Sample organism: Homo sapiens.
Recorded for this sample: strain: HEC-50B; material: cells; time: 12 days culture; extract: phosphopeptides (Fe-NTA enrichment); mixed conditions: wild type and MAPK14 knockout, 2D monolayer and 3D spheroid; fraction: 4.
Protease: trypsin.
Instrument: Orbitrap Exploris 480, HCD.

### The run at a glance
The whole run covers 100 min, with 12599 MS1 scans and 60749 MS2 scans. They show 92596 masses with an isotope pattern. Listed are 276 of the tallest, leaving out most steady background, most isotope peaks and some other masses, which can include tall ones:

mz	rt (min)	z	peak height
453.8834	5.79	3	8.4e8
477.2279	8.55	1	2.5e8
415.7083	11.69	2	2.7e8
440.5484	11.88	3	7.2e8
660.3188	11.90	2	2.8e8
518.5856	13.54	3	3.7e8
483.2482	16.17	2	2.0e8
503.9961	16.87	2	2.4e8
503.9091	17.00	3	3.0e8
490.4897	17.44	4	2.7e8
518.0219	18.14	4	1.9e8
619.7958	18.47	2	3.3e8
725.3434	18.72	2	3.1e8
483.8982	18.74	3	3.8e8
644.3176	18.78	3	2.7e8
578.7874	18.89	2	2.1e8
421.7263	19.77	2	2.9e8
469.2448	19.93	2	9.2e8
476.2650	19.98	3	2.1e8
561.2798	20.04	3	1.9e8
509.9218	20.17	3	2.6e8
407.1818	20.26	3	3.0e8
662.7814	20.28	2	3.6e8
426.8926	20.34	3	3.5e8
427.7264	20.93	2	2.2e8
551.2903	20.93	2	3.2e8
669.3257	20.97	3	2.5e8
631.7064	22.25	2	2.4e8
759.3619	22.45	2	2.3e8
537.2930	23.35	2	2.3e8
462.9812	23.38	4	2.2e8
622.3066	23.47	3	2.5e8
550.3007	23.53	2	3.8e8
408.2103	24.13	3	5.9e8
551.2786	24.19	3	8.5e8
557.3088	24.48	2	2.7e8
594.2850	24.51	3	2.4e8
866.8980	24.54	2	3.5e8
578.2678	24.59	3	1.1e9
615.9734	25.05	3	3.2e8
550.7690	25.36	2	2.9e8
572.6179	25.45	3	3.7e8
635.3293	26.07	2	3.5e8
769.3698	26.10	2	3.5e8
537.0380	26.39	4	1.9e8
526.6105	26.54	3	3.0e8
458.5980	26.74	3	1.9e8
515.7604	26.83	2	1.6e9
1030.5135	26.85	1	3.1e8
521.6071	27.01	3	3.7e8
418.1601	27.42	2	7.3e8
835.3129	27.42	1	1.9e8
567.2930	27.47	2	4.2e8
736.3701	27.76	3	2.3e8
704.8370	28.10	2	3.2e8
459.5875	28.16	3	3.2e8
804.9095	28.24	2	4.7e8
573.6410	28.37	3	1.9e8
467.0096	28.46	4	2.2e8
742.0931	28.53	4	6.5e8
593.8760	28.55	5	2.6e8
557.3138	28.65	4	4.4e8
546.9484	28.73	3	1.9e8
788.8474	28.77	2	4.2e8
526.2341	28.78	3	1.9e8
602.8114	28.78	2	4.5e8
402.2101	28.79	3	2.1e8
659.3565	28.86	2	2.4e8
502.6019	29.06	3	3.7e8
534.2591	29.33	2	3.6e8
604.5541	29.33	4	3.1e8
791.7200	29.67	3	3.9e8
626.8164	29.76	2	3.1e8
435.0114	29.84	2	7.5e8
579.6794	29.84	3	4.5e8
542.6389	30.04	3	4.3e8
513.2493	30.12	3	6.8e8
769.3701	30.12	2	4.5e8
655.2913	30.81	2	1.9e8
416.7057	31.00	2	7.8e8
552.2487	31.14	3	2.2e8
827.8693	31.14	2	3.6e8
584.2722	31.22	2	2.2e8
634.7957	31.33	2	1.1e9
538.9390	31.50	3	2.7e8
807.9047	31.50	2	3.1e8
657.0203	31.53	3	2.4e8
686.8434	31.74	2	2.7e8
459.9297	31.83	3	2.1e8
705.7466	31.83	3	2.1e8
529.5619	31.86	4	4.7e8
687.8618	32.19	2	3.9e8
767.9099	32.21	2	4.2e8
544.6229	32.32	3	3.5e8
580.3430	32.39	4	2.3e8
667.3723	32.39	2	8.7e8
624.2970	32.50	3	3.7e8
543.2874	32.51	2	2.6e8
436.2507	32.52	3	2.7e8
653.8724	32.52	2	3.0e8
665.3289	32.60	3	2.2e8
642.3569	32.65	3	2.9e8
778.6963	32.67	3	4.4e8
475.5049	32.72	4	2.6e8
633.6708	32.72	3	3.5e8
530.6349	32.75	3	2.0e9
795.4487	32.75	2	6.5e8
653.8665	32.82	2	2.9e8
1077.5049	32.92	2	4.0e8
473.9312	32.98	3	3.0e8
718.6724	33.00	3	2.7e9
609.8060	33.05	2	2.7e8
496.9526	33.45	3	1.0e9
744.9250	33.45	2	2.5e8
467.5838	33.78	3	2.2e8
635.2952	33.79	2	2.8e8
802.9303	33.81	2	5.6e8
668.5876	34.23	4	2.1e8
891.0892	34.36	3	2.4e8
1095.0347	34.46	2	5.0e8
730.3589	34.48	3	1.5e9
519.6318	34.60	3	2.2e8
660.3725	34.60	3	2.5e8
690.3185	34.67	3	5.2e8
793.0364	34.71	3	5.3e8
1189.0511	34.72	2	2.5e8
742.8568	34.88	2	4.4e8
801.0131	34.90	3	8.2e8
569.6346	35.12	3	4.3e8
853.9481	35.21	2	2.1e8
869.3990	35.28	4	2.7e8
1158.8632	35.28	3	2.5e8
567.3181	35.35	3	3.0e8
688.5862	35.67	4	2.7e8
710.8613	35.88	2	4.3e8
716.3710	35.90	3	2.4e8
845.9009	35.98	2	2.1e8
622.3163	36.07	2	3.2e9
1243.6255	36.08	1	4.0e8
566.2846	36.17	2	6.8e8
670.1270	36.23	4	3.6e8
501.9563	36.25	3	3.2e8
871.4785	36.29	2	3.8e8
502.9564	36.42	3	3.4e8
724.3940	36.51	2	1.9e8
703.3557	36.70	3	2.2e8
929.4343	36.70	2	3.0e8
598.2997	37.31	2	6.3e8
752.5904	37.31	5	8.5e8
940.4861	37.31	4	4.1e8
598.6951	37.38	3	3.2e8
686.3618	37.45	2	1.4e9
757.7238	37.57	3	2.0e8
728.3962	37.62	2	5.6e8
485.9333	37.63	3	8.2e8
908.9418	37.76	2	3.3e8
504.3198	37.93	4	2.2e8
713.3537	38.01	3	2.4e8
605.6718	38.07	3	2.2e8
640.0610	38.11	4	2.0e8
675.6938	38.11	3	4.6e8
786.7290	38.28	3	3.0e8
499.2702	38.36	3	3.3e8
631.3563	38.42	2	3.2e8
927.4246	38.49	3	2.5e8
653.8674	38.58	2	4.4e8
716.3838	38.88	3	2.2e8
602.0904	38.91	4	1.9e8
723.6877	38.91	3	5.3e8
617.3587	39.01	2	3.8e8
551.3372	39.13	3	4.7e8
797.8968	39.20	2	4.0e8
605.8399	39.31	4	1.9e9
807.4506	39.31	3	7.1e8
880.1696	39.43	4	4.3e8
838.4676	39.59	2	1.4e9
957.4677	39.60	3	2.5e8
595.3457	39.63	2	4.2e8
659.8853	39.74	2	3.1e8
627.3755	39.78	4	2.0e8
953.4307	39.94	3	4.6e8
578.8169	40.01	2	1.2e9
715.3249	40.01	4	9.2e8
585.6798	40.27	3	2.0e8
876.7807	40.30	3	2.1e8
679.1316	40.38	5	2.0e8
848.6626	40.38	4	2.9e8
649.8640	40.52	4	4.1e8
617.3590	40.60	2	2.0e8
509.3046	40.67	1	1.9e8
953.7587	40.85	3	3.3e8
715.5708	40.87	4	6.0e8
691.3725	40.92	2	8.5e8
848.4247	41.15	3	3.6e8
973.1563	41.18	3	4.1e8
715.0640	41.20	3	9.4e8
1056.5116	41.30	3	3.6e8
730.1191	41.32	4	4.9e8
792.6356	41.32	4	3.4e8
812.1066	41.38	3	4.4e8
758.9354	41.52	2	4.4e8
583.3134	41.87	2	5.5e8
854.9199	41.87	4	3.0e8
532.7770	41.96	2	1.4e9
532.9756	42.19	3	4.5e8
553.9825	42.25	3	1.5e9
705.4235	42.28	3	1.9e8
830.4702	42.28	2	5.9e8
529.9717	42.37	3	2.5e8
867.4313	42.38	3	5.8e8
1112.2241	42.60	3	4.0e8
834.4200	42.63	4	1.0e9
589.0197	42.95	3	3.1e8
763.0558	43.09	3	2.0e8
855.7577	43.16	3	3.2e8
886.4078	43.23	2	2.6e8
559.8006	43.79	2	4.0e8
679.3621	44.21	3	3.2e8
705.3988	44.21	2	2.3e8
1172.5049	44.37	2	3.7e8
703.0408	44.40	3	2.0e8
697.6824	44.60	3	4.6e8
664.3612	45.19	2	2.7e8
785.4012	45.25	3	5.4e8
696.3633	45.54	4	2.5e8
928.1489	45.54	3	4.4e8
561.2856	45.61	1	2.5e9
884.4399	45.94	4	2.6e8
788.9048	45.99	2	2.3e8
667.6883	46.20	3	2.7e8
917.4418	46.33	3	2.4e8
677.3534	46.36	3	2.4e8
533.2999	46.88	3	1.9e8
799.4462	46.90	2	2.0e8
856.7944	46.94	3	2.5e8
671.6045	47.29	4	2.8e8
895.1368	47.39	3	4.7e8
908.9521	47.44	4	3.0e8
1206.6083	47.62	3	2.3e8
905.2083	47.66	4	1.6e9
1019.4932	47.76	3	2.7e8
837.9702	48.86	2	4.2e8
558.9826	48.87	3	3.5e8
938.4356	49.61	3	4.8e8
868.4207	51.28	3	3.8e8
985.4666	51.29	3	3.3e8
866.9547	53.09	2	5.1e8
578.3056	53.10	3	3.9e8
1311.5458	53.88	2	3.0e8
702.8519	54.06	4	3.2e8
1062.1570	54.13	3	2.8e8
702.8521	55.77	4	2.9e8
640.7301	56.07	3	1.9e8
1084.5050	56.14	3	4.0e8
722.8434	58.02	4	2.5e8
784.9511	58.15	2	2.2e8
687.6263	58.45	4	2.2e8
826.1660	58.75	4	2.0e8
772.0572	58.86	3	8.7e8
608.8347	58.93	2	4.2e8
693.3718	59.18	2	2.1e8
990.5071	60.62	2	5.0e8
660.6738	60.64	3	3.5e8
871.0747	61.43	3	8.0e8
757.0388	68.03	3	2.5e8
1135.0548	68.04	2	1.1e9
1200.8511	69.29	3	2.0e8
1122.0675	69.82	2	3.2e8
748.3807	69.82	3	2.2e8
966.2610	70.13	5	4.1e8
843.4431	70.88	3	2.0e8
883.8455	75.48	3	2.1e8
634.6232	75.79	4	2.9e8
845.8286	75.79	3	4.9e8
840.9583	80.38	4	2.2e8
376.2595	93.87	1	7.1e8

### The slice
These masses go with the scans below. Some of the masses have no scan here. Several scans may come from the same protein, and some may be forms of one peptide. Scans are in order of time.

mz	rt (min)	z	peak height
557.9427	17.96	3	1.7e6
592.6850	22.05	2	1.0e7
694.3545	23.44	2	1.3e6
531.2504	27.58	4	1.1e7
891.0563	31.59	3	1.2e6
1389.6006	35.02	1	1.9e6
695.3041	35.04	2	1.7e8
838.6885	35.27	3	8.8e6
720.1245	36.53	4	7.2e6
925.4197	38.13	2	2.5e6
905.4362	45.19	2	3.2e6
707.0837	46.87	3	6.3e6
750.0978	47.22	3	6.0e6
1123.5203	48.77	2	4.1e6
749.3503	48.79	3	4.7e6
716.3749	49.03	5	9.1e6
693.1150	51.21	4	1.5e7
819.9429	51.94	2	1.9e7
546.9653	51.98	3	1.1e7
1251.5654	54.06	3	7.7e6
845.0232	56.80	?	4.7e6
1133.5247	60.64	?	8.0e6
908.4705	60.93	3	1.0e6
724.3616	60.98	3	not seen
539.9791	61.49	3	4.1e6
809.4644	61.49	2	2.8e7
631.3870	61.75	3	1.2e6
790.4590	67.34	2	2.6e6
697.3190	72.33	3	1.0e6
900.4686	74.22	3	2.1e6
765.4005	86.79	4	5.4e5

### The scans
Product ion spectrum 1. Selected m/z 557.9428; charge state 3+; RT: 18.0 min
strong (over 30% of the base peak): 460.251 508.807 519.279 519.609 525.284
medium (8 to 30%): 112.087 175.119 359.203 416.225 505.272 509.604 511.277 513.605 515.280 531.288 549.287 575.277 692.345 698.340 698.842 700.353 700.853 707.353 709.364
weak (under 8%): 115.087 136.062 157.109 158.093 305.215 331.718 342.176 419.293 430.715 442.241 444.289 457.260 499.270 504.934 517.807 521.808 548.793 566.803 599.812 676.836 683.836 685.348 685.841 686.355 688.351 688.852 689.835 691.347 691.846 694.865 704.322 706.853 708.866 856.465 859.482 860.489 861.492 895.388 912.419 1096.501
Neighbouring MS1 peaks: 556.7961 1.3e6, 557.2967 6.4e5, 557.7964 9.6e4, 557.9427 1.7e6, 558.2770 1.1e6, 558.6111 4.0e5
Peak identities: {"525.284": "parent-H3PO4+++", "460.251": "y4", "175.119": "y1", "359.203": "y3", "112.087": "imm R-NH3", "575.277": "y5", "704.322": "y6", "342.176": "y3-NH3", "442.241": "y4-H2O", "430.715": "y7++", "305.215": "cleaved tag", "158.093": "y1-NH3", "157.109": "y1-H2O"}
Putative peptide: [TMTpro]-RPSS[Phospho]REDTPSR - uncertain / [TMTpro]-RPS[Phospho]SREDTPSR - uncertain

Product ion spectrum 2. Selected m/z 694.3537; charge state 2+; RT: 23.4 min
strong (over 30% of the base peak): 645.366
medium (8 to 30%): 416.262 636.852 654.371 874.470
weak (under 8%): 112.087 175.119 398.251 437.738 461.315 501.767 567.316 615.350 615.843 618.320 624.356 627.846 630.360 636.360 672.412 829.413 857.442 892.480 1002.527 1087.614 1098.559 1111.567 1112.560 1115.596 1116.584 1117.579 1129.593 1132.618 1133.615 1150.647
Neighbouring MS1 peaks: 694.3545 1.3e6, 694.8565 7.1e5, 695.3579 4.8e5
Peak identities: {"645.366": "parent-H3PO4++", "874.470": "b6-H3PO4", "416.262": "y3", "175.119": "y1", "1115.596": "b8-H3PO4", "829.413": "y8-H3PO4", "618.320": "y5", "461.315": "b1", "437.738": "b6-H3PO4++", "501.767": "b7-H3PO4++", "672.412": "b4-H3PO4", "1002.527": "b7-H3PO4", "112.087": "imm R-NH3", "398.251": "y3-H2O"}
Putative peptide: [TMTpro]-RAAS[Phospho]SDQLR - probable

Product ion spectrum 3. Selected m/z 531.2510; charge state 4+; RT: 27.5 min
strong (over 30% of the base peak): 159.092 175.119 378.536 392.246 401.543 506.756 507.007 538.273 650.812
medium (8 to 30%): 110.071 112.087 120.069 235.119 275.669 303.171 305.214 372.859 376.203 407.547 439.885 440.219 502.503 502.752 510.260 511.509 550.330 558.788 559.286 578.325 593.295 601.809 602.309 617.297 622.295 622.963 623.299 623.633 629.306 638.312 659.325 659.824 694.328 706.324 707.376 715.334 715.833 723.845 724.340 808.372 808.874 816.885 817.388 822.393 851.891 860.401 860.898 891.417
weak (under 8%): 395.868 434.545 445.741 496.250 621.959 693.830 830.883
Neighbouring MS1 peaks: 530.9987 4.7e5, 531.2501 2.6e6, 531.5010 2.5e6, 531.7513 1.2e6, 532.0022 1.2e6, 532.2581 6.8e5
Peak identities: {"507.007": "parent-H3PO4++++ isotope", "506.756": "parent-H3PO4++++", "159.092": "imm W", "175.119": "y1", "392.246": "b1", "538.273": "y4", "378.536": "y9+++", "578.325": "b2", "817.388": "y13-H3PO4++ isotope", "816.885": "y13-H3PO4++", "510.260": "y8-NH3++", "822.393": "b4", "303.171": "y7+++", "659.824": "y11-H3PO4++ isotope", "602.309": "y10-H3PO4++ isotope", "601.809": "y10-H3PO4++", "724.340": "y12-H3PO4++ isotope", "659.325": "y11-H3PO4++", "112.087": "imm R-NH3", "707.376": "b3", "723.845": "y12-H3PO4++", "305.214": "cleaved tag", "559.286": "y9-NH3++ isotope", "558.788": "y9-NH3++", "891.417": "b5-H3PO4", "235.119": "internal PH", "550.330": "a2", "376.203": "y6++", "110.071": "imm H", "445.741": "y7-NH3++"}
Putative peptide: [TMTpro]-SWEDS[Phospho]PERGRPHER - secure

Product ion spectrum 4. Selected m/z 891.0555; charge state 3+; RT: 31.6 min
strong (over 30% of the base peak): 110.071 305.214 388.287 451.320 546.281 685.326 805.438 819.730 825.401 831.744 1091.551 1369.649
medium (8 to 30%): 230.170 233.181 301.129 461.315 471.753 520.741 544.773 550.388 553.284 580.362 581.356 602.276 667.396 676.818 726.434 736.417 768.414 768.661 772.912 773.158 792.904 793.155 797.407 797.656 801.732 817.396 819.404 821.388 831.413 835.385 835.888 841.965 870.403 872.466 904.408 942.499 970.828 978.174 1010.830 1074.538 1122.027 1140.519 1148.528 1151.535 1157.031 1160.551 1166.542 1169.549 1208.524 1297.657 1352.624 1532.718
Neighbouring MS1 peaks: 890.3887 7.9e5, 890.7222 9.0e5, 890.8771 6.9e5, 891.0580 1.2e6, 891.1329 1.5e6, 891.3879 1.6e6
Peak identities: {"1369.649": "b8", "685.326": "b8++", "451.320": "y1", "1091.551": "b6", "110.071": "imm H", "305.214": "cleaved tag", "546.281": "b6++", "1532.718": "b9", "301.129": "internal YH", "667.396": "y3", "736.417": "y4-H3PO4", "461.315": "b1", "1352.624": "b8-NH3", "872.466": "b4-NH3", "1074.538": "b6-NH3", "602.276": "y7-H3PO4++", "580.362": "y2", "835.888": "b10++ isotope", "676.818": "b8-NH3++", "835.385": "b10++", "581.356": "b2-NH3", "726.434": "b3", "520.741": "y6-H3PO4++"}
Putative peptide: [TMTpro]-RHQYSDYDYHS[Phospho]S[Phospho]SEK[TMTpro] at M+1 - probable

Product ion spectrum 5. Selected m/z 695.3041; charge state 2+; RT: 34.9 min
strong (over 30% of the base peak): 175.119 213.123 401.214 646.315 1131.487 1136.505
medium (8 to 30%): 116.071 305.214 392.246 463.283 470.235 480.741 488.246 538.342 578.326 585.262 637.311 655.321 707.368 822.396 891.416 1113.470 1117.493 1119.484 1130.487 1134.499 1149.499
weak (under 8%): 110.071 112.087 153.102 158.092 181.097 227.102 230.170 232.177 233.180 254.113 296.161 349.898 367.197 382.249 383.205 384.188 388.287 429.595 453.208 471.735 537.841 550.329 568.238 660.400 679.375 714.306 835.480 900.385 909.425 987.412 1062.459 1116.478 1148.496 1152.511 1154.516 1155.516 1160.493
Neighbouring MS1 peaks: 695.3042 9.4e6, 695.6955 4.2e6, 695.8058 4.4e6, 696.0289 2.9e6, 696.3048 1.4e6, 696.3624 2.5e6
Against scan 3, the neutral mass is about 732.38 Da lighter. Recurring here: scan 3's b1, b2, b3, b4 and y1.
Peak identities: {"646.315": "parent-H3PO4++", "401.214": "y3", "175.119": "y1", "470.235": "y4-H3PO4", "891.416": "b5-H3PO4", "822.396": "b4", "707.368": "b3", "585.262": "y5-H3PO4", "392.246": "b1", "578.326": "b2", "305.214": "cleaved tag", "384.188": "y3-NH3", "900.385": "y7-H3PO4", "112.087": "imm R-NH3", "679.375": "a3", "158.092": "y1-NH3", "227.102": "internal PE", "383.205": "y3-H2O", "714.306": "y6-H3PO4", "550.329": "a2"}
Putative peptide: [TMTpro]-SWEDS[Phospho]PER - secure

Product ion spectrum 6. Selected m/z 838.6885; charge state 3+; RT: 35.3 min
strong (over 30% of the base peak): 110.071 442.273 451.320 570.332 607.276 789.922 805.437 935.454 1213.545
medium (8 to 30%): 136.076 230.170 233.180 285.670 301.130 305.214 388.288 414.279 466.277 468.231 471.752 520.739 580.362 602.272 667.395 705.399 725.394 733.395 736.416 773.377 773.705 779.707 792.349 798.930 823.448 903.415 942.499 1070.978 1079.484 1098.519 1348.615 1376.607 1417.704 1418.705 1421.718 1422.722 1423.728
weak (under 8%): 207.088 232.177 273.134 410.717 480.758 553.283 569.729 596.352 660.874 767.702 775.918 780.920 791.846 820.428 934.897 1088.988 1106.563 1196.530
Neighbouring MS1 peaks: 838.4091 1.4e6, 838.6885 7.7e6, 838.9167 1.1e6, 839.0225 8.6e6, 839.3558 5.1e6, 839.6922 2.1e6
Peak identities: {"110.071": "imm H", "1213.545": "b7", "442.273": "b1", "607.276": "b7++", "570.332": "b2", "935.454": "b5", "451.320": "y1", "305.214": "cleaved tag", "667.395": "y3", "736.416": "y4-H3PO4", "1376.607": "b8", "468.231": "b5++", "136.076": "imm Y", "414.279": "a1", "733.395": "b3", "520.739": "y6-H3PO4++", "301.130": "internal YH", "580.362": "y2", "285.670": "b2++", "602.272": "y7-H3PO4++", "1348.615": "a8", "705.399": "a3", "1098.519": "b6", "792.349": "b10-H3PO4++ isotope", "903.415": "y5-H3PO4", "820.428": "b4", "791.846": "b10-H3PO4++", "569.729": "y6++", "273.134": "internal YH-CO", "410.717": "b4++"}
Putative peptide: [TMTpro]-HQYSDYDYHS[Phospho]S[Phospho]SEK[TMTpro] - probable

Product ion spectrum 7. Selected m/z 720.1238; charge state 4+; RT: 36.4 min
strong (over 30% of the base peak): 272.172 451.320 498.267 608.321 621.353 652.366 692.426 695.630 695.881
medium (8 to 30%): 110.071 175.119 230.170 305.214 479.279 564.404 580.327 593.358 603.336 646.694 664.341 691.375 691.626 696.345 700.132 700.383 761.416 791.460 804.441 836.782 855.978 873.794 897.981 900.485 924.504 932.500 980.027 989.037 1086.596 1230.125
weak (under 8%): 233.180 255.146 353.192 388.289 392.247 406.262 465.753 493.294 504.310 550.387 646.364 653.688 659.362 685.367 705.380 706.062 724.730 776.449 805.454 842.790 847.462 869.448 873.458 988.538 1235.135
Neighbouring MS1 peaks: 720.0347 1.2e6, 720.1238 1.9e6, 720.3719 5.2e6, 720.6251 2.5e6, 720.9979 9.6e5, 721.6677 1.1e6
Peak identities: {"272.172": "y2", "608.321": "b3", "695.881": "parent-H3PO4++++ isotope", "695.630": "parent-H3PO4++++", "498.267": "y4", "110.071": "imm H", "175.119": "y1", "804.441": "b5", "924.504": "y13-H3PO4++", "664.341": "y6-H3PO4", "932.500": "b6", "1086.596": "y16-H3PO4++", "855.978": "y12-H3PO4++", "305.214": "cleaved tag", "791.460": "y11-H3PO4++", "479.279": "b2", "580.327": "a3", "989.037": "y14-H3PO4++ isotope", "1230.125": "b16-H2O++", "255.146": "y2-NH3", "776.449": "a5", "869.448": "b17+++", "705.380": "b4", "392.247": "b1", "988.538": "y14-H3PO4++", "706.062": "b13+++"}
Putative peptide: [TMTpro]-SSEPVQHEESIRK[TMTpro]PS[Phospho]PEPR - favoured / [TMTpro]-SSEPVQHEES[Phospho]IRK[TMTpro]PSPEPR - outside chance

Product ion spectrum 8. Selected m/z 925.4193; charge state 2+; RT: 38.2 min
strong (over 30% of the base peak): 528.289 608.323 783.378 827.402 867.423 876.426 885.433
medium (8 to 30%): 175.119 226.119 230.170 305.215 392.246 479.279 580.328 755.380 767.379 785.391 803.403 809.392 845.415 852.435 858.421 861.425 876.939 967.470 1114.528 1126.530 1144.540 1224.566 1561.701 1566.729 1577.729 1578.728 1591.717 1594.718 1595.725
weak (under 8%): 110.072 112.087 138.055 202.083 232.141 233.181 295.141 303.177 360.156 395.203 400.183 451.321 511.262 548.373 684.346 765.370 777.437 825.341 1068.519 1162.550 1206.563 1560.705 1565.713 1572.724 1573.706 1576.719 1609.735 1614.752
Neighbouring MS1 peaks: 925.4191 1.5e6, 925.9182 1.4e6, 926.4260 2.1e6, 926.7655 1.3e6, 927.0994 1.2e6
Peak identities: {"528.289": "y5", "876.426": "parent-H3PO4++", "608.323": "b3", "967.470": "b6", "785.391": "y8-H3PO4", "392.246": "b1", "175.119": "y1", "1224.566": "b9-H3PO4", "1144.540": "y11-H3PO4", "305.215": "cleaved tag", "580.328": "a3", "479.279": "b2", "1578.728": "b13-H3PO4 isotope", "1577.729": "b13-H3PO4", "226.119": "internal PQ", "232.141": "y2", "303.177": "y3", "1068.519": "b7", "112.087": "imm R-NH3", "511.262": "y5-NH3", "684.346": "y7-H3PO4", "360.156": "internal PFD"}
Putative peptide: [TMTpro]-SSEPFDTSS[Phospho]PQAGR - probable / [TMTpro]-SSEPFDTS[Phospho]SPQAGR - outside chance

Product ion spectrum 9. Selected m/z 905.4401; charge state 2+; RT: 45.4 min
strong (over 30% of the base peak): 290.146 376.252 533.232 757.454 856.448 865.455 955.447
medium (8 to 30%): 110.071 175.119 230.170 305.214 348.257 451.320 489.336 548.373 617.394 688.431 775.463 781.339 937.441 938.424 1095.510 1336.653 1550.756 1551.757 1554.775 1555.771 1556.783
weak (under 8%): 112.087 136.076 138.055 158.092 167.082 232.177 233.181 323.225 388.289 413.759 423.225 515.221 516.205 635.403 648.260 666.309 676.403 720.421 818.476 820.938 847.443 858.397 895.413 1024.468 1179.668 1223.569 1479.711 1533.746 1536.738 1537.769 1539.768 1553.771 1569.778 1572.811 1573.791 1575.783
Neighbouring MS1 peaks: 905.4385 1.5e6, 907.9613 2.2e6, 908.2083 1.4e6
Peak identities: {"955.447": "y8", "856.448": "parent-H3PO4++", "757.454": "b5-H3PO4", "533.232": "y4", "376.252": "b1", "290.146": "y2", "175.119": "y1", "617.394": "b3", "489.336": "b2", "305.214": "cleaved tag", "348.257": "a1", "937.441": "y8-H2O", "688.431": "b4", "1095.510": "y10-H3PO4", "938.424": "y8-NH3", "1336.653": "y12-H3PO4", "858.397": "y7", "1024.468": "y9-H3PO4", "515.221": "y4-H2O", "516.205": "y4-NH3", "112.087": "imm R-NH3", "648.260": "y5", "666.309": "internal PPLDQD", "1179.668": "b9-H3PO4", "423.225": "internal PPLD", "158.092": "y1-NH3", "1223.569": "y11-H3PO4", "1537.769": "b12-H3PO4"}
Putative peptide: [TMTpro]-ALQAS[Phospho]PPLDQDDR - secure

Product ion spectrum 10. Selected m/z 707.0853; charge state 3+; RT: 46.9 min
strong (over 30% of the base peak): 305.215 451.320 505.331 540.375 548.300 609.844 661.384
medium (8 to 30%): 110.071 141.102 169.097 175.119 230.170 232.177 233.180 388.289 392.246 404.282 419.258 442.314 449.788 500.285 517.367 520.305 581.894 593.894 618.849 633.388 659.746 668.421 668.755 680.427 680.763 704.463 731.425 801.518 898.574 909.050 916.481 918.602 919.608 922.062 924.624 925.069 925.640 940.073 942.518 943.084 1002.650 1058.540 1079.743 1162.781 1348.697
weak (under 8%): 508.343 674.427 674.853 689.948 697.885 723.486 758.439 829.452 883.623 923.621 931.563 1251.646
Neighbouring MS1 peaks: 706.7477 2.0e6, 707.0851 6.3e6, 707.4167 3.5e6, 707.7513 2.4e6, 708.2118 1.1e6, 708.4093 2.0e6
Peak identities: {"661.384": "b3", "548.300": "b2", "540.375": "y4++", "451.320": "y1", "305.215": "cleaved tag", "942.518": "b6-H3PO4", "581.894": "y5-H3PO4++", "633.388": "a3", "1079.743": "y4", "419.258": "b1", "520.305": "a2", "1162.781": "y5-H3PO4", "442.314": "y2++", "674.427": "parent-H3PO4+++", "883.623": "y2", "758.439": "b4"}
Putative peptide: [TMTpro]-NELPTT[Phospho]PVK[TMTpro]K[TMTpro] - secure

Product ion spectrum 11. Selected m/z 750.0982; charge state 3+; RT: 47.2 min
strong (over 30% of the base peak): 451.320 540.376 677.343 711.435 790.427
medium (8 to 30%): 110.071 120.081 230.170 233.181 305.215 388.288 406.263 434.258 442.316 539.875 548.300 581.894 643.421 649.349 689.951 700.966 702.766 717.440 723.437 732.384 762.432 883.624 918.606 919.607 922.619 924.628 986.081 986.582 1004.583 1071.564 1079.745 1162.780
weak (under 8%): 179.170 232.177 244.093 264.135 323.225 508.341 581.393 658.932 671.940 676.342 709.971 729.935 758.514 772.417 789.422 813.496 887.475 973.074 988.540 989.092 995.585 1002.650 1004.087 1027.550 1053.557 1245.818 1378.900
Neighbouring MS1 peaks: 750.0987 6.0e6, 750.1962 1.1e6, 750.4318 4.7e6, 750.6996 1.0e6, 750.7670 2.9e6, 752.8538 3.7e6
Relative to scan 10, this peptide measures about 129.04 Da heavier. Recurring here: scan 10's y1, y2, y2++, y4 and y4++. Shifted by that mass: that scan's b1 to 548.300 (b2 here), b2 to 677.343 (b3 here), b3 to 790.427 (b4 here), b4 to 887.475 (b5 here).
Peak identities: {"790.427": "b4", "540.376": "y4++", "677.343": "b3", "451.320": "y1", "581.894": "y5-H3PO4++", "1071.564": "b7-H3PO4", "305.215": "cleaved tag", "1079.745": "y4", "434.258": "b1", "1162.780": "y5-H3PO4", "762.432": "a4", "548.300": "b2", "649.349": "a3", "406.263": "a1", "717.440": "parent-H3PO4+++", "883.624": "y2", "442.316": "y2++", "729.935": "y7++", "887.475": "b5", "244.093": "internal NE", "772.417": "b4-H2O"}
Putative peptide: [TMTpro]-ENELPTT[Phospho]PVK[TMTpro]K[TMTpro] - secure

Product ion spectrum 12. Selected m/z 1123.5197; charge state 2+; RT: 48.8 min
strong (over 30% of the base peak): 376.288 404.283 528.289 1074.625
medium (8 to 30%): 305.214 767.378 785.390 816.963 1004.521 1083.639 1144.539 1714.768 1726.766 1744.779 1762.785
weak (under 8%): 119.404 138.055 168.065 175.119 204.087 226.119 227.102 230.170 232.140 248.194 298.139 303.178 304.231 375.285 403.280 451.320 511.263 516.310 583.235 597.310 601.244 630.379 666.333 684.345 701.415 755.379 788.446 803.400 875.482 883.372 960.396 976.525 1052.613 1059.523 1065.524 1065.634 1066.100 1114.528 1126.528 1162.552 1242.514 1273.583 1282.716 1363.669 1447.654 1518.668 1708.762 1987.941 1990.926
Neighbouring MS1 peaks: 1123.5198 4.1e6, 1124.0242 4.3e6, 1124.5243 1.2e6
Compared with scan 8, this peptide measures about 396.20 Da heavier. Shared peaks include scan 8's y1, y2, y3 and y5. Moved by the same mass: that scan's b1 to 788.446 (b5 here), b2 to 875.482 (b6 here), b3 to 1004.521 (b7 here), b6 to 1363.669 (b10 here).
Peak identities: {"404.283": "b1", "528.289": "y5", "376.288": "a1", "305.214": "cleaved tag", "1744.779": "y17-H3PO4", "785.390": "y8-H3PO4", "1144.539": "y11-H3PO4", "1004.521": "b7", "630.379": "b3", "175.119": "y1", "232.140": "y2", "883.372": "y8", "303.178": "y3", "1363.669": "b10", "597.310": "y6-H3PO4", "701.415": "b4", "298.139": "internal PEA", "875.482": "b6", "684.345": "y7-H3PO4", "788.446": "b5", "1518.668": "y15-H3PO4", "1447.654": "y14-H3PO4", "601.244": "internal PEASSE", "1242.514": "y11", "227.102": "internal PE", "1273.583": "y12-H3PO4", "976.525": "a7", "226.119": "internal PQ", "511.263": "y5-NH3"}
Putative peptide: [TMTpro]-VPEASSEPFDTSS[Phospho]PQAGR - probable

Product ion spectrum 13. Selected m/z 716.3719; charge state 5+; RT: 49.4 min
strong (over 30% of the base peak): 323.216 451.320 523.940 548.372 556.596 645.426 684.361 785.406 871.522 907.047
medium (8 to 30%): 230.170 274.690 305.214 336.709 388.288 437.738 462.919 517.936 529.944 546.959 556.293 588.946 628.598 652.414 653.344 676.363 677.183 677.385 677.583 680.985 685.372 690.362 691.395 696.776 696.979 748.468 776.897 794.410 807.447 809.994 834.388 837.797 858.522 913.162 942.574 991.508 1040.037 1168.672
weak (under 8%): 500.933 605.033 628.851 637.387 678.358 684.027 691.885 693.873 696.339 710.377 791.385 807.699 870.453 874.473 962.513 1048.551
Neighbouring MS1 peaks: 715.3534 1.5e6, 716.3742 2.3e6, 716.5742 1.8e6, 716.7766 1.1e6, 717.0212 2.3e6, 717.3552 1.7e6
Peak identities: {"645.426": "y3", "548.372": "y2", "451.320": "y1", "907.047": "y11++", "871.522": "y5", "323.216": "y3++", "858.522": "y10++", "809.994": "y9++", "305.214": "cleaved tag", "696.979": "parent-H3PO4^5 isotope", "336.709": "b4-H3PO4++", "834.388": "b12-H3PO4++", "942.574": "internal PPPAFK[TMTpro]", "748.468": "internal PAFK[TMTpro]", "437.738": "b6-H3PO4++", "696.776": "parent-H3PO4^5", "274.690": "y2++", "652.414": "y6++", "874.473": "b6-H3PO4", "693.873": "b10-H3PO4++", "605.033": "y11+++"}
Putative peptide: [TMTpro]-RAAS[Phospho]SDQLRDNS[Phospho]PPPAFK[TMTpro]PEPPK[TMTpro] - probable / [TMTpro]-RAASS[Phospho]DQLRDNS[Phospho]PPPAFK[TMTpro]PEPPK[TMTpro] - outside chance

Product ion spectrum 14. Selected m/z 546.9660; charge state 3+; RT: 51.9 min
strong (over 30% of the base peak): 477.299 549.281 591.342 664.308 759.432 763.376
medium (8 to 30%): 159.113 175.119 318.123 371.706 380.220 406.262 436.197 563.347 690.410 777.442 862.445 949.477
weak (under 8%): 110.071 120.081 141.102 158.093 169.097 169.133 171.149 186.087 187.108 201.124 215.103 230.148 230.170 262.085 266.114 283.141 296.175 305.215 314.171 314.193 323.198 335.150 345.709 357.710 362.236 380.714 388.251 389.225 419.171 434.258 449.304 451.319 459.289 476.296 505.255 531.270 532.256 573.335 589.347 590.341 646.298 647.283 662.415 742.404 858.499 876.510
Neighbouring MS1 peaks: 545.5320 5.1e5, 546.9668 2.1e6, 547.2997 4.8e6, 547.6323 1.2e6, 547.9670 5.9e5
Peak identities: {"591.342": "b3", "664.308": "y5", "763.376": "y6", "549.281": "y4", "759.432": "b5-H2O", "477.299": "b2", "862.445": "y7", "949.477": "y8", "777.442": "b5", "406.262": "b1", "690.410": "b4", "436.197": "y3", "318.123": "y2-NH3", "175.119": "y1", "159.113": "internal VS-CO", "563.347": "a3", "187.108": "internal VS", "419.171": "y3-NH3", "662.415": "a4", "169.097": "internal VS-H2O", "335.150": "y2", "305.215": "cleaved tag", "262.085": "internal TC[Carbamidomethyl]", "647.283": "y5-NH3", "573.335": "b3-H2O", "876.510": "b6", "531.270": "y4-H2O", "459.289": "b2-H2O", "158.093": "y1-NH3", "215.103": "internal VD", "532.256": "y4-NH3", "314.171": "internal VVD", "646.298": "y5-H2O", "449.304": "a2", "858.499": "b6-H2O", "186.087": "internal AN"}
Putative peptide: [TMTpro]-TANVSVVDLTC[Carbamidomethyl]R - secure

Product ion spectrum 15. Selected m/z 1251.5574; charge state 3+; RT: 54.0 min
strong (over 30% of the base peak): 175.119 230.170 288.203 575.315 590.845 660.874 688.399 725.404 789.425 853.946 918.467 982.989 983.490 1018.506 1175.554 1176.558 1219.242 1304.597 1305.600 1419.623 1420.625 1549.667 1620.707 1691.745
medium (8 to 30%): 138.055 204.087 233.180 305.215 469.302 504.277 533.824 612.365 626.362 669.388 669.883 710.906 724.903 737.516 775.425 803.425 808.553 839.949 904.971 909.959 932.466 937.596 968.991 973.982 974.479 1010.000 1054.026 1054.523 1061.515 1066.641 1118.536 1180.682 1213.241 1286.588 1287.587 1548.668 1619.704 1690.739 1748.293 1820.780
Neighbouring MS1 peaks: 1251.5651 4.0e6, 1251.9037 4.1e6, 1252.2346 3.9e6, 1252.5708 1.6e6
Peak identities: {"688.399": "y6", "983.490": "b12-H3PO4++ isotope", "1176.558": "y11 isotope", "982.989": "b12-H3PO4++", "1175.554": "y11", "1305.600": "y12 isotope", "1304.597": "y12", "288.203": "y2", "660.874": "b7-H3PO4++", "590.845": "b5++", "918.467": "b11-H3PO4++", "789.425": "b9-H3PO4++", "853.946": "b10-H3PO4++", "1620.707": "y15 isotope", "1018.506": "b13-H3PO4++", "1420.625": "y13 isotope", "175.119": "y1", "575.315": "y5", "1419.623": "y13", "725.404": "b8-H3PO4++ isotope", "1691.745": "y16 isotope", "1549.667": "y14 isotope", "626.362": "b6++", "724.903": "b8-H3PO4++", "504.277": "y4", "1619.704": "y15", "1118.536": "y10", "737.516": "b1", "1548.668": "y14", "803.425": "y7", "932.466": "y8", "1690.739": "y16", "533.824": "b4++", "1180.682": "b5", "1054.523": "b14-H3PO4++ isotope", "469.302": "b3++", "1287.587": "y12-H2O isotope", "1066.641": "b4", "305.215": "cleaved tag", "937.596": "b3", "1286.588": "y12-H2O", "1054.026": "b14-H3PO4++", "808.553": "b2", "1061.515": "y9"}
Putative peptide: [TMTpro]-K[TMTpro]AEENAS[Phospho]QEEEEAAEDEGGEEDLASELR - probable

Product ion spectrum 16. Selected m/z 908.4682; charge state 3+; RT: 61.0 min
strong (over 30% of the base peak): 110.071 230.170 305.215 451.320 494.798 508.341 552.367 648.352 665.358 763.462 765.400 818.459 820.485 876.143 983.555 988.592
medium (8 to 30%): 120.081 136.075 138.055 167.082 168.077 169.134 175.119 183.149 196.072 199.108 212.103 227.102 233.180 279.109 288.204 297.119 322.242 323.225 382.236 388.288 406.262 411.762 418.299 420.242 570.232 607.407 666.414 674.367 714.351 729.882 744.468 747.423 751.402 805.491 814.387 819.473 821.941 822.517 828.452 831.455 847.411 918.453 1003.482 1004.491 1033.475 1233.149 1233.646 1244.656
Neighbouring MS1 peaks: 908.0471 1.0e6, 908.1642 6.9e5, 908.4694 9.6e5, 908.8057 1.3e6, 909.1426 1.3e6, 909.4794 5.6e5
Peak identities: {"451.320": "y1", "494.798": "b6-H3PO4++", "820.485": "y5", "763.462": "y4", "305.215": "cleaved tag", "552.367": "y2", "665.358": "b9-H3PO4++", "983.555": "y6", "765.400": "b11-H3PO4++", "988.592": "b6-H3PO4", "227.102": "internal PE", "729.882": "b10-H3PO4++", "805.491": "b4-NH3", "411.762": "b4++", "666.414": "b3", "814.387": "b11++", "136.075": "imm Y", "822.517": "b4", "120.081": "imm F", "406.262": "b1", "821.941": "b12-H3PO4++", "212.103": "internal PN", "714.351": "b9++", "382.236": "y4++", "199.108": "internal PE-CO"}
Putative peptide: [TMTpro]-TFLRPS[Phospho]PEDEAIYGPNTK[TMTpro] - secure

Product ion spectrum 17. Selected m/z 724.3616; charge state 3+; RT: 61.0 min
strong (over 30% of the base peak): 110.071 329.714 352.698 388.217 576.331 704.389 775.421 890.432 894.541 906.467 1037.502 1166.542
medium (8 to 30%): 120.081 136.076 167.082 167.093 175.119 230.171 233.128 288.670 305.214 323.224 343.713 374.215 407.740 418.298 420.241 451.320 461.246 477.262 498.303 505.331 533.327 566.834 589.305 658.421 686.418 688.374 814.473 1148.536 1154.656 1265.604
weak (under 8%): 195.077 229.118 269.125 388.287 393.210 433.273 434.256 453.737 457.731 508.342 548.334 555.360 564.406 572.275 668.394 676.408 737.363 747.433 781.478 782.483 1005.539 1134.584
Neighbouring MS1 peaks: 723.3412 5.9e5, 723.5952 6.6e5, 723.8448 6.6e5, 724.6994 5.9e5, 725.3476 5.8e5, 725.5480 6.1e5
Peak identities: {"576.331": "b3", "704.389": "b4", "451.320": "y1", "305.214": "cleaved tag", "434.256": "b1", "548.334": "a3"}
Putative peptide: [TMTpro]-EAAQTT[Phospho]VAPTT[Phospho]ANK[TMTpro] - outside chance / [TMTpro]-EAAQTTVAPT[Phospho]T[Phospho]ANK[TMTpro] - outside chance / [TMTpro]-EAAQTT[Phospho]VAPT[Phospho]TANK[TMTpro] - outside chance / [TMTpro]-EAAQT[Phospho]TVAPTT[Phospho]ANK[TMTpro] - outside chance

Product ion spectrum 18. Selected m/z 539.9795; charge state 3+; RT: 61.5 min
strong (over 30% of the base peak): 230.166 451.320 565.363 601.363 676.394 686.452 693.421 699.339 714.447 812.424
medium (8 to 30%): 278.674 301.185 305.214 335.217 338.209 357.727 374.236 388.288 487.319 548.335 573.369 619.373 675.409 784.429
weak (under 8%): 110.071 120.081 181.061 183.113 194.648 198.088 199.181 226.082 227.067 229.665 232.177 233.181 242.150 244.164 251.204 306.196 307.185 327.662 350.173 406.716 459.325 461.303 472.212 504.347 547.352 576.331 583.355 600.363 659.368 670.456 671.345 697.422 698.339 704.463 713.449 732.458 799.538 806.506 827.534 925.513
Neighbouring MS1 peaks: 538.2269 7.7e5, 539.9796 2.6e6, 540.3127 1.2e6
Peak identities: {"601.363": "b3-H3PO4", "699.339": "b3", "565.363": "y2", "714.447": "b4-H3PO4", "451.320": "y1", "693.421": "y3", "812.424": "b4", "676.394": "y3-NH3", "305.214": "cleaved tag", "784.429": "a4", "548.335": "y2-NH3", "675.409": "y3-H2O", "827.534": "b5-H3PO4", "671.345": "a3", "242.150": "internal LQ", "806.506": "y4", "925.513": "b5", "547.352": "y2-H2O", "472.212": "b1"}
Putative peptide: [TMTpro]-S[Phospho]QVLLQNK[TMTpro] - secure

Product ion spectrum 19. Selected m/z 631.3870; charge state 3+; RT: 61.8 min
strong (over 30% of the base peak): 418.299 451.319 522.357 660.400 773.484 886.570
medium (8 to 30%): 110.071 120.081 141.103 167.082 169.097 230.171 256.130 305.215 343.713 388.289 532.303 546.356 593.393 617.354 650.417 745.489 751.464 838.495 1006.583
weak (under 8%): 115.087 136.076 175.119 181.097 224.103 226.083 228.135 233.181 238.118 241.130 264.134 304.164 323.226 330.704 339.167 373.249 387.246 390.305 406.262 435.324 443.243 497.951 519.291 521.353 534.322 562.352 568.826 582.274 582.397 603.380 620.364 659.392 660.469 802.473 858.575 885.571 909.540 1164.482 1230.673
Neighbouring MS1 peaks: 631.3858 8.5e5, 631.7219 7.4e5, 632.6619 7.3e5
Peak identities: {"660.400": "b3", "773.484": "b4", "451.319": "y1", "522.357": "y2", "886.570": "b5", "418.299": "b1", "650.417": "y4", "1006.583": "y8", "546.356": "b2", "593.393": "y3", "169.097": "internal PA", "745.489": "a4", "141.103": "internal PA-CO", "838.495": "y6", "305.215": "cleaved tag", "751.464": "y5", "256.130": "internal PAS", "390.305": "a1", "238.118": "internal PAS-H2O", "909.540": "y7", "858.575": "a5", "228.135": "internal NI"}
Putative peptide: [TMTpro]-LQNIIPASTGAAK[TMTpro] - secure

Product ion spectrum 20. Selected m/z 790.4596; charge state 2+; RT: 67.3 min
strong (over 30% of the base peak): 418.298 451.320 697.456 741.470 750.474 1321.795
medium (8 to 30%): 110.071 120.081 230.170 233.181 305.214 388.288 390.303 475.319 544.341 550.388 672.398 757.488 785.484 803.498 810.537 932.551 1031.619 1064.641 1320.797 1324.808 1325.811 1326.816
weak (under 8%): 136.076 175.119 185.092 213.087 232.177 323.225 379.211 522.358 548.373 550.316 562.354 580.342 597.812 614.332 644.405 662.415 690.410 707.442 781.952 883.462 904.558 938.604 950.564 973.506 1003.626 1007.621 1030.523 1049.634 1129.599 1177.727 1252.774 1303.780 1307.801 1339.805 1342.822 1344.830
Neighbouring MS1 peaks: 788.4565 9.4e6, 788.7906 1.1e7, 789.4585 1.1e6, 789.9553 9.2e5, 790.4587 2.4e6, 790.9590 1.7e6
Peak identities: {"741.470": "parent-H3PO4++", "451.320": "y1", "697.456": "y3", "418.298": "b1", "932.551": "b6-H3PO4", "785.484": "b5-H3PO4", "305.214": "cleaved tag", "672.398": "b4-H3PO4", "550.388": "y2", "1031.619": "b7-H3PO4", "544.341": "b3-H3PO4", "1064.641": "y7-H3PO4", "390.303": "a1", "810.537": "y4", "475.319": "b2", "120.081": "imm F", "1007.621": "y6-H3PO4", "883.462": "b5", "938.604": "y5", "1030.523": "b6", "781.952": "parent-NH3++", "1129.599": "b7"}
Putative peptide: [TMTpro]-LGS[Phospho]QIFVK[TMTpro] - secure

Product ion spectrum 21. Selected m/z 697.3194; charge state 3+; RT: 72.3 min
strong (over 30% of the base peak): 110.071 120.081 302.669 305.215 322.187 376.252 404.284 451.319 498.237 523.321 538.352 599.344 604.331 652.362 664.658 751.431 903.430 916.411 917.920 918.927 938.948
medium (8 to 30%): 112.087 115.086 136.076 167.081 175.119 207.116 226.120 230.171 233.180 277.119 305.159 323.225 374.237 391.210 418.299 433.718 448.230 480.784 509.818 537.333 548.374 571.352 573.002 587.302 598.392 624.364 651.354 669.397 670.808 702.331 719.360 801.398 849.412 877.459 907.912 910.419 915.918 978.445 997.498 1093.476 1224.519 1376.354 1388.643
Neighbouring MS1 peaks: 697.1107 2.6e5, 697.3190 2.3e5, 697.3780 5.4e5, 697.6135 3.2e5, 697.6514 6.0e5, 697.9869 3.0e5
Peak identities: {"652.362": "b3", "302.669": "y5-H3PO4++", "664.658": "parent-H3PO4+++", "498.237": "y8-H3PO4++", "120.081": "imm F", "751.431": "b4", "604.331": "y5-H3PO4", "523.321": "b2", "305.215": "cleaved tag", "376.252": "b1", "322.187": "y2", "175.119": "y1", "997.498": "b6", "433.718": "y7-H3PO4++", "670.808": "y11-H3PO4++", "391.210": "y3-H3PO4", "624.364": "a3", "112.087": "imm R-NH3", "1388.643": "b9", "277.119": "internal FE", "719.360": "y6-H3PO4", "305.159": "y2-NH3"}
Putative peptide: [TMTpro]-AFEVMDEFDGRS[Phospho]FR - secure

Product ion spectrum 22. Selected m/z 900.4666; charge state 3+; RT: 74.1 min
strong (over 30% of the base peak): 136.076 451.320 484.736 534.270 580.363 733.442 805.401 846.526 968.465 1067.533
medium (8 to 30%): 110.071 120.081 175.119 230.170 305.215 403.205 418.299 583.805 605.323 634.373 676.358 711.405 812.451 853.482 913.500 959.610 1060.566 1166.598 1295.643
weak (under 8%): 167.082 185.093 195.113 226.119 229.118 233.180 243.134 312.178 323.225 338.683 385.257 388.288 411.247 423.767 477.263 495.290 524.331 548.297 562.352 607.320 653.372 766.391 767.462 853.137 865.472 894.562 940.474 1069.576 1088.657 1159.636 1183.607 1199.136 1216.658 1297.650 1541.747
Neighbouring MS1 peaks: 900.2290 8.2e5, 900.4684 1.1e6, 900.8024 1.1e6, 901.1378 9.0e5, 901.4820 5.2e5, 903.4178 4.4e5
Peak identities: {"805.401": "b6", "968.465": "b7", "136.076": "imm Y", "1067.533": "b8", "451.320": "y1", "580.363": "y2", "120.081": "imm F", "711.405": "y3", "1060.566": "y6", "676.358": "b5", "812.451": "y4", "913.500": "y5", "1166.598": "b9", "305.215": "cleaved tag", "605.323": "b4", "1295.643": "b10", "562.352": "y2-H2O", "477.263": "b2", "1216.658": "y8", "229.118": "internal VE", "940.474": "a7", "1159.636": "y7", "548.297": "b3"}
Putative peptide: [TMTpro]-GDAGAEYVVESTGVFTTMEK[TMTpro] - secure

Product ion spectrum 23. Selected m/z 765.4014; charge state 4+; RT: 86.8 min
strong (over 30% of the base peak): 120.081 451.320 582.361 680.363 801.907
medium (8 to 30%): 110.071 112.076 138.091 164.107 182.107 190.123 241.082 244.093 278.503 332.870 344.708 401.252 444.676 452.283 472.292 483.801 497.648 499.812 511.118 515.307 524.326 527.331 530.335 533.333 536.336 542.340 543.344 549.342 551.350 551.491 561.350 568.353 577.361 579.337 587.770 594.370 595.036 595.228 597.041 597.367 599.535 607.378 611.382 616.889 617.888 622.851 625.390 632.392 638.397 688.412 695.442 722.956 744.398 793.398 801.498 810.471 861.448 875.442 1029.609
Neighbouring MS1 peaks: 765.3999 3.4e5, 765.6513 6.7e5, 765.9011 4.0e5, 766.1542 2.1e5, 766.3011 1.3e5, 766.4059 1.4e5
Peak identities: {"801.907": "b11++", "582.361": "y2", "451.320": "y1", "120.081": "imm F", "680.363": "b9++", "344.708": "b3++", "810.471": "y4", "551.350": "b2", "515.307": "b6++", "695.442": "y3", "688.412": "b3", "801.498": "b4", "401.252": "b4++", "744.398": "b10++", "875.442": "b12++", "622.851": "b8++", "452.283": "b1", "579.337": "b7++", "110.071": "imm H", "1029.609": "b6", "793.398": "b11-NH3++", "244.093": "internal DQ"}
Putative peptide: [TMTpro]-FVHLLDQSDQDFQEELDLMK[TMTpro] - secure

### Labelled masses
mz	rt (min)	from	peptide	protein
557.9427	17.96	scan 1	[TMTpro]-RPSS[Phospho]REDTPSR (site uncertain)	TJP2
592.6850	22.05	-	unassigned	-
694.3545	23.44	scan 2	[TMTpro]-RAAS[Phospho]SDQLR	TJP2
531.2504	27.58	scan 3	[TMTpro]-SWEDS[Phospho]PERGRPHER	TJP2
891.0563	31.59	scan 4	[TMTpro]-RHQYSDYDYHS[Phospho]S[Phospho]SEK[TMTpro] at M+1	TJP2
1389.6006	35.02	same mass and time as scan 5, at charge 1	[TMTpro]-SWEDS[Phospho]PER	TJP2
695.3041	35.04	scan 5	[TMTpro]-SWEDS[Phospho]PER	TJP2
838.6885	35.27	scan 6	[TMTpro]-HQYSDYDYHS[Phospho]S[Phospho]SEK[TMTpro]	TJP2
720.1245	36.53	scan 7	[TMTpro]-SSEPVQHEESIRK[TMTpro]PS[Phospho]PEPR (site uncertain)	TJP2
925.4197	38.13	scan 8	[TMTpro]-SSEPFDTSS[Phospho]PQAGR (site uncertain)	ZHX3
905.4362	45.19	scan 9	[TMTpro]-ALQAS[Phospho]PPLDQDDR	TJP2
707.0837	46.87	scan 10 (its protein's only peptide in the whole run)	[TMTpro]-NELPTT[Phospho]PVK[TMTpro]K[TMTpro]	DEAF1 (rests on one peptide)
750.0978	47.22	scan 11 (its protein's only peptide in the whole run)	[TMTpro]-ENELPTT[Phospho]PVK[TMTpro]K[TMTpro]	DEAF1 (rests on one peptide)
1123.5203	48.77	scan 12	[TMTpro]-VPEASSEPFDTSS[Phospho]PQAGR	ZHX3
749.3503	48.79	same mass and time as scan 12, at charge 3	[TMTpro]-VPEASSEPFDTSS[Phospho]PQAGR	ZHX3
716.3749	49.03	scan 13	[TMTpro]-RAAS[Phospho]SDQLRDNS[Phospho]PPPAFK[TMTpro]PEPPK[TMTpro] (site uncertain)	TJP2
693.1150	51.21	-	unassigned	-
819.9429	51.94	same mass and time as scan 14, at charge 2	[TMTpro]-TANVSVVDLTC[Carbamidomethyl]R	GAPDH
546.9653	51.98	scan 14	[TMTpro]-TANVSVVDLTC[Carbamidomethyl]R	GAPDH
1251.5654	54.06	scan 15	[TMTpro]-K[TMTpro]AEENAS[Phospho]QEEEEAAEDEGGEEDLASELR	ZHX3
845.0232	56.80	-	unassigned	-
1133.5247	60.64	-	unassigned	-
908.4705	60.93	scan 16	[TMTpro]-TFLRPS[Phospho]PEDEAIYGPNTK[TMTpro]	TJP2
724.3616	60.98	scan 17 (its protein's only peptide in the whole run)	[TMTpro]-EAAQTT[Phospho]VAPTT[Phospho]ANK[TMTpro] (only a guess)	QSOX1, if the peptide is right (rests on one peptide)
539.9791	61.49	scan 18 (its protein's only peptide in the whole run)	[TMTpro]-S[Phospho]QVLLQNK[TMTpro]	PMS1 (rests on one peptide)
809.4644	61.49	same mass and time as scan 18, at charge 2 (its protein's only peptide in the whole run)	[TMTpro]-S[Phospho]QVLLQNK[TMTpro]	PMS1 (rests on one peptide)
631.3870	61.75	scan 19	[TMTpro]-LQNIIPASTGAAK[TMTpro]	GAPDH
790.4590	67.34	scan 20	[TMTpro]-LGS[Phospho]QIFVK[TMTpro]	TJP2
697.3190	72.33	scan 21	[TMTpro]-AFEVMDEFDGRS[Phospho]FR	TJP2
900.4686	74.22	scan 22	[TMTpro]-GDAGAEYVVESTGVFTTMEK[TMTpro]	GAPDH
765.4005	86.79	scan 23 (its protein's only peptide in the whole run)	[TMTpro]-FVHLLDQSDQDFQEELDLMK[TMTpro]	IQGAP1 (rests on one peptide)

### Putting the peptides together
- Scans 1, 2, 3, 4, 5, 6, 7, 9, 13, 16, 20 and 21: 12 peptides of Tight junction protein 2 (TJP2, Q9UDY2). These scans cover residues 126-152, 170-183, 323-330, 420-434, 438-448, 494-511, 952-970 and 975-997 of its 1190 residues.
- Scans 8, 12 and 15: 3 peptides of Zinc fingers and homeoboxes protein 3 (ZHX3, Q9H4I2). These scans cover residues 674-701 and 934-951 of its 956 residues.
- Scans 10 and 11: 2 peptides of Deformed epidermal autoregulatory factor 1 homolog (DEAF1, O75398). These scans cover residues 306-316 of its 565 residues.
- Scans 14, 19 and 22: 3 peptides of Glyceraldehyde-3-phosphate dehydrogenase (GAPDH, P04406). These scans cover residues 88-107, 203-215 and 237-248 of its 335 residues.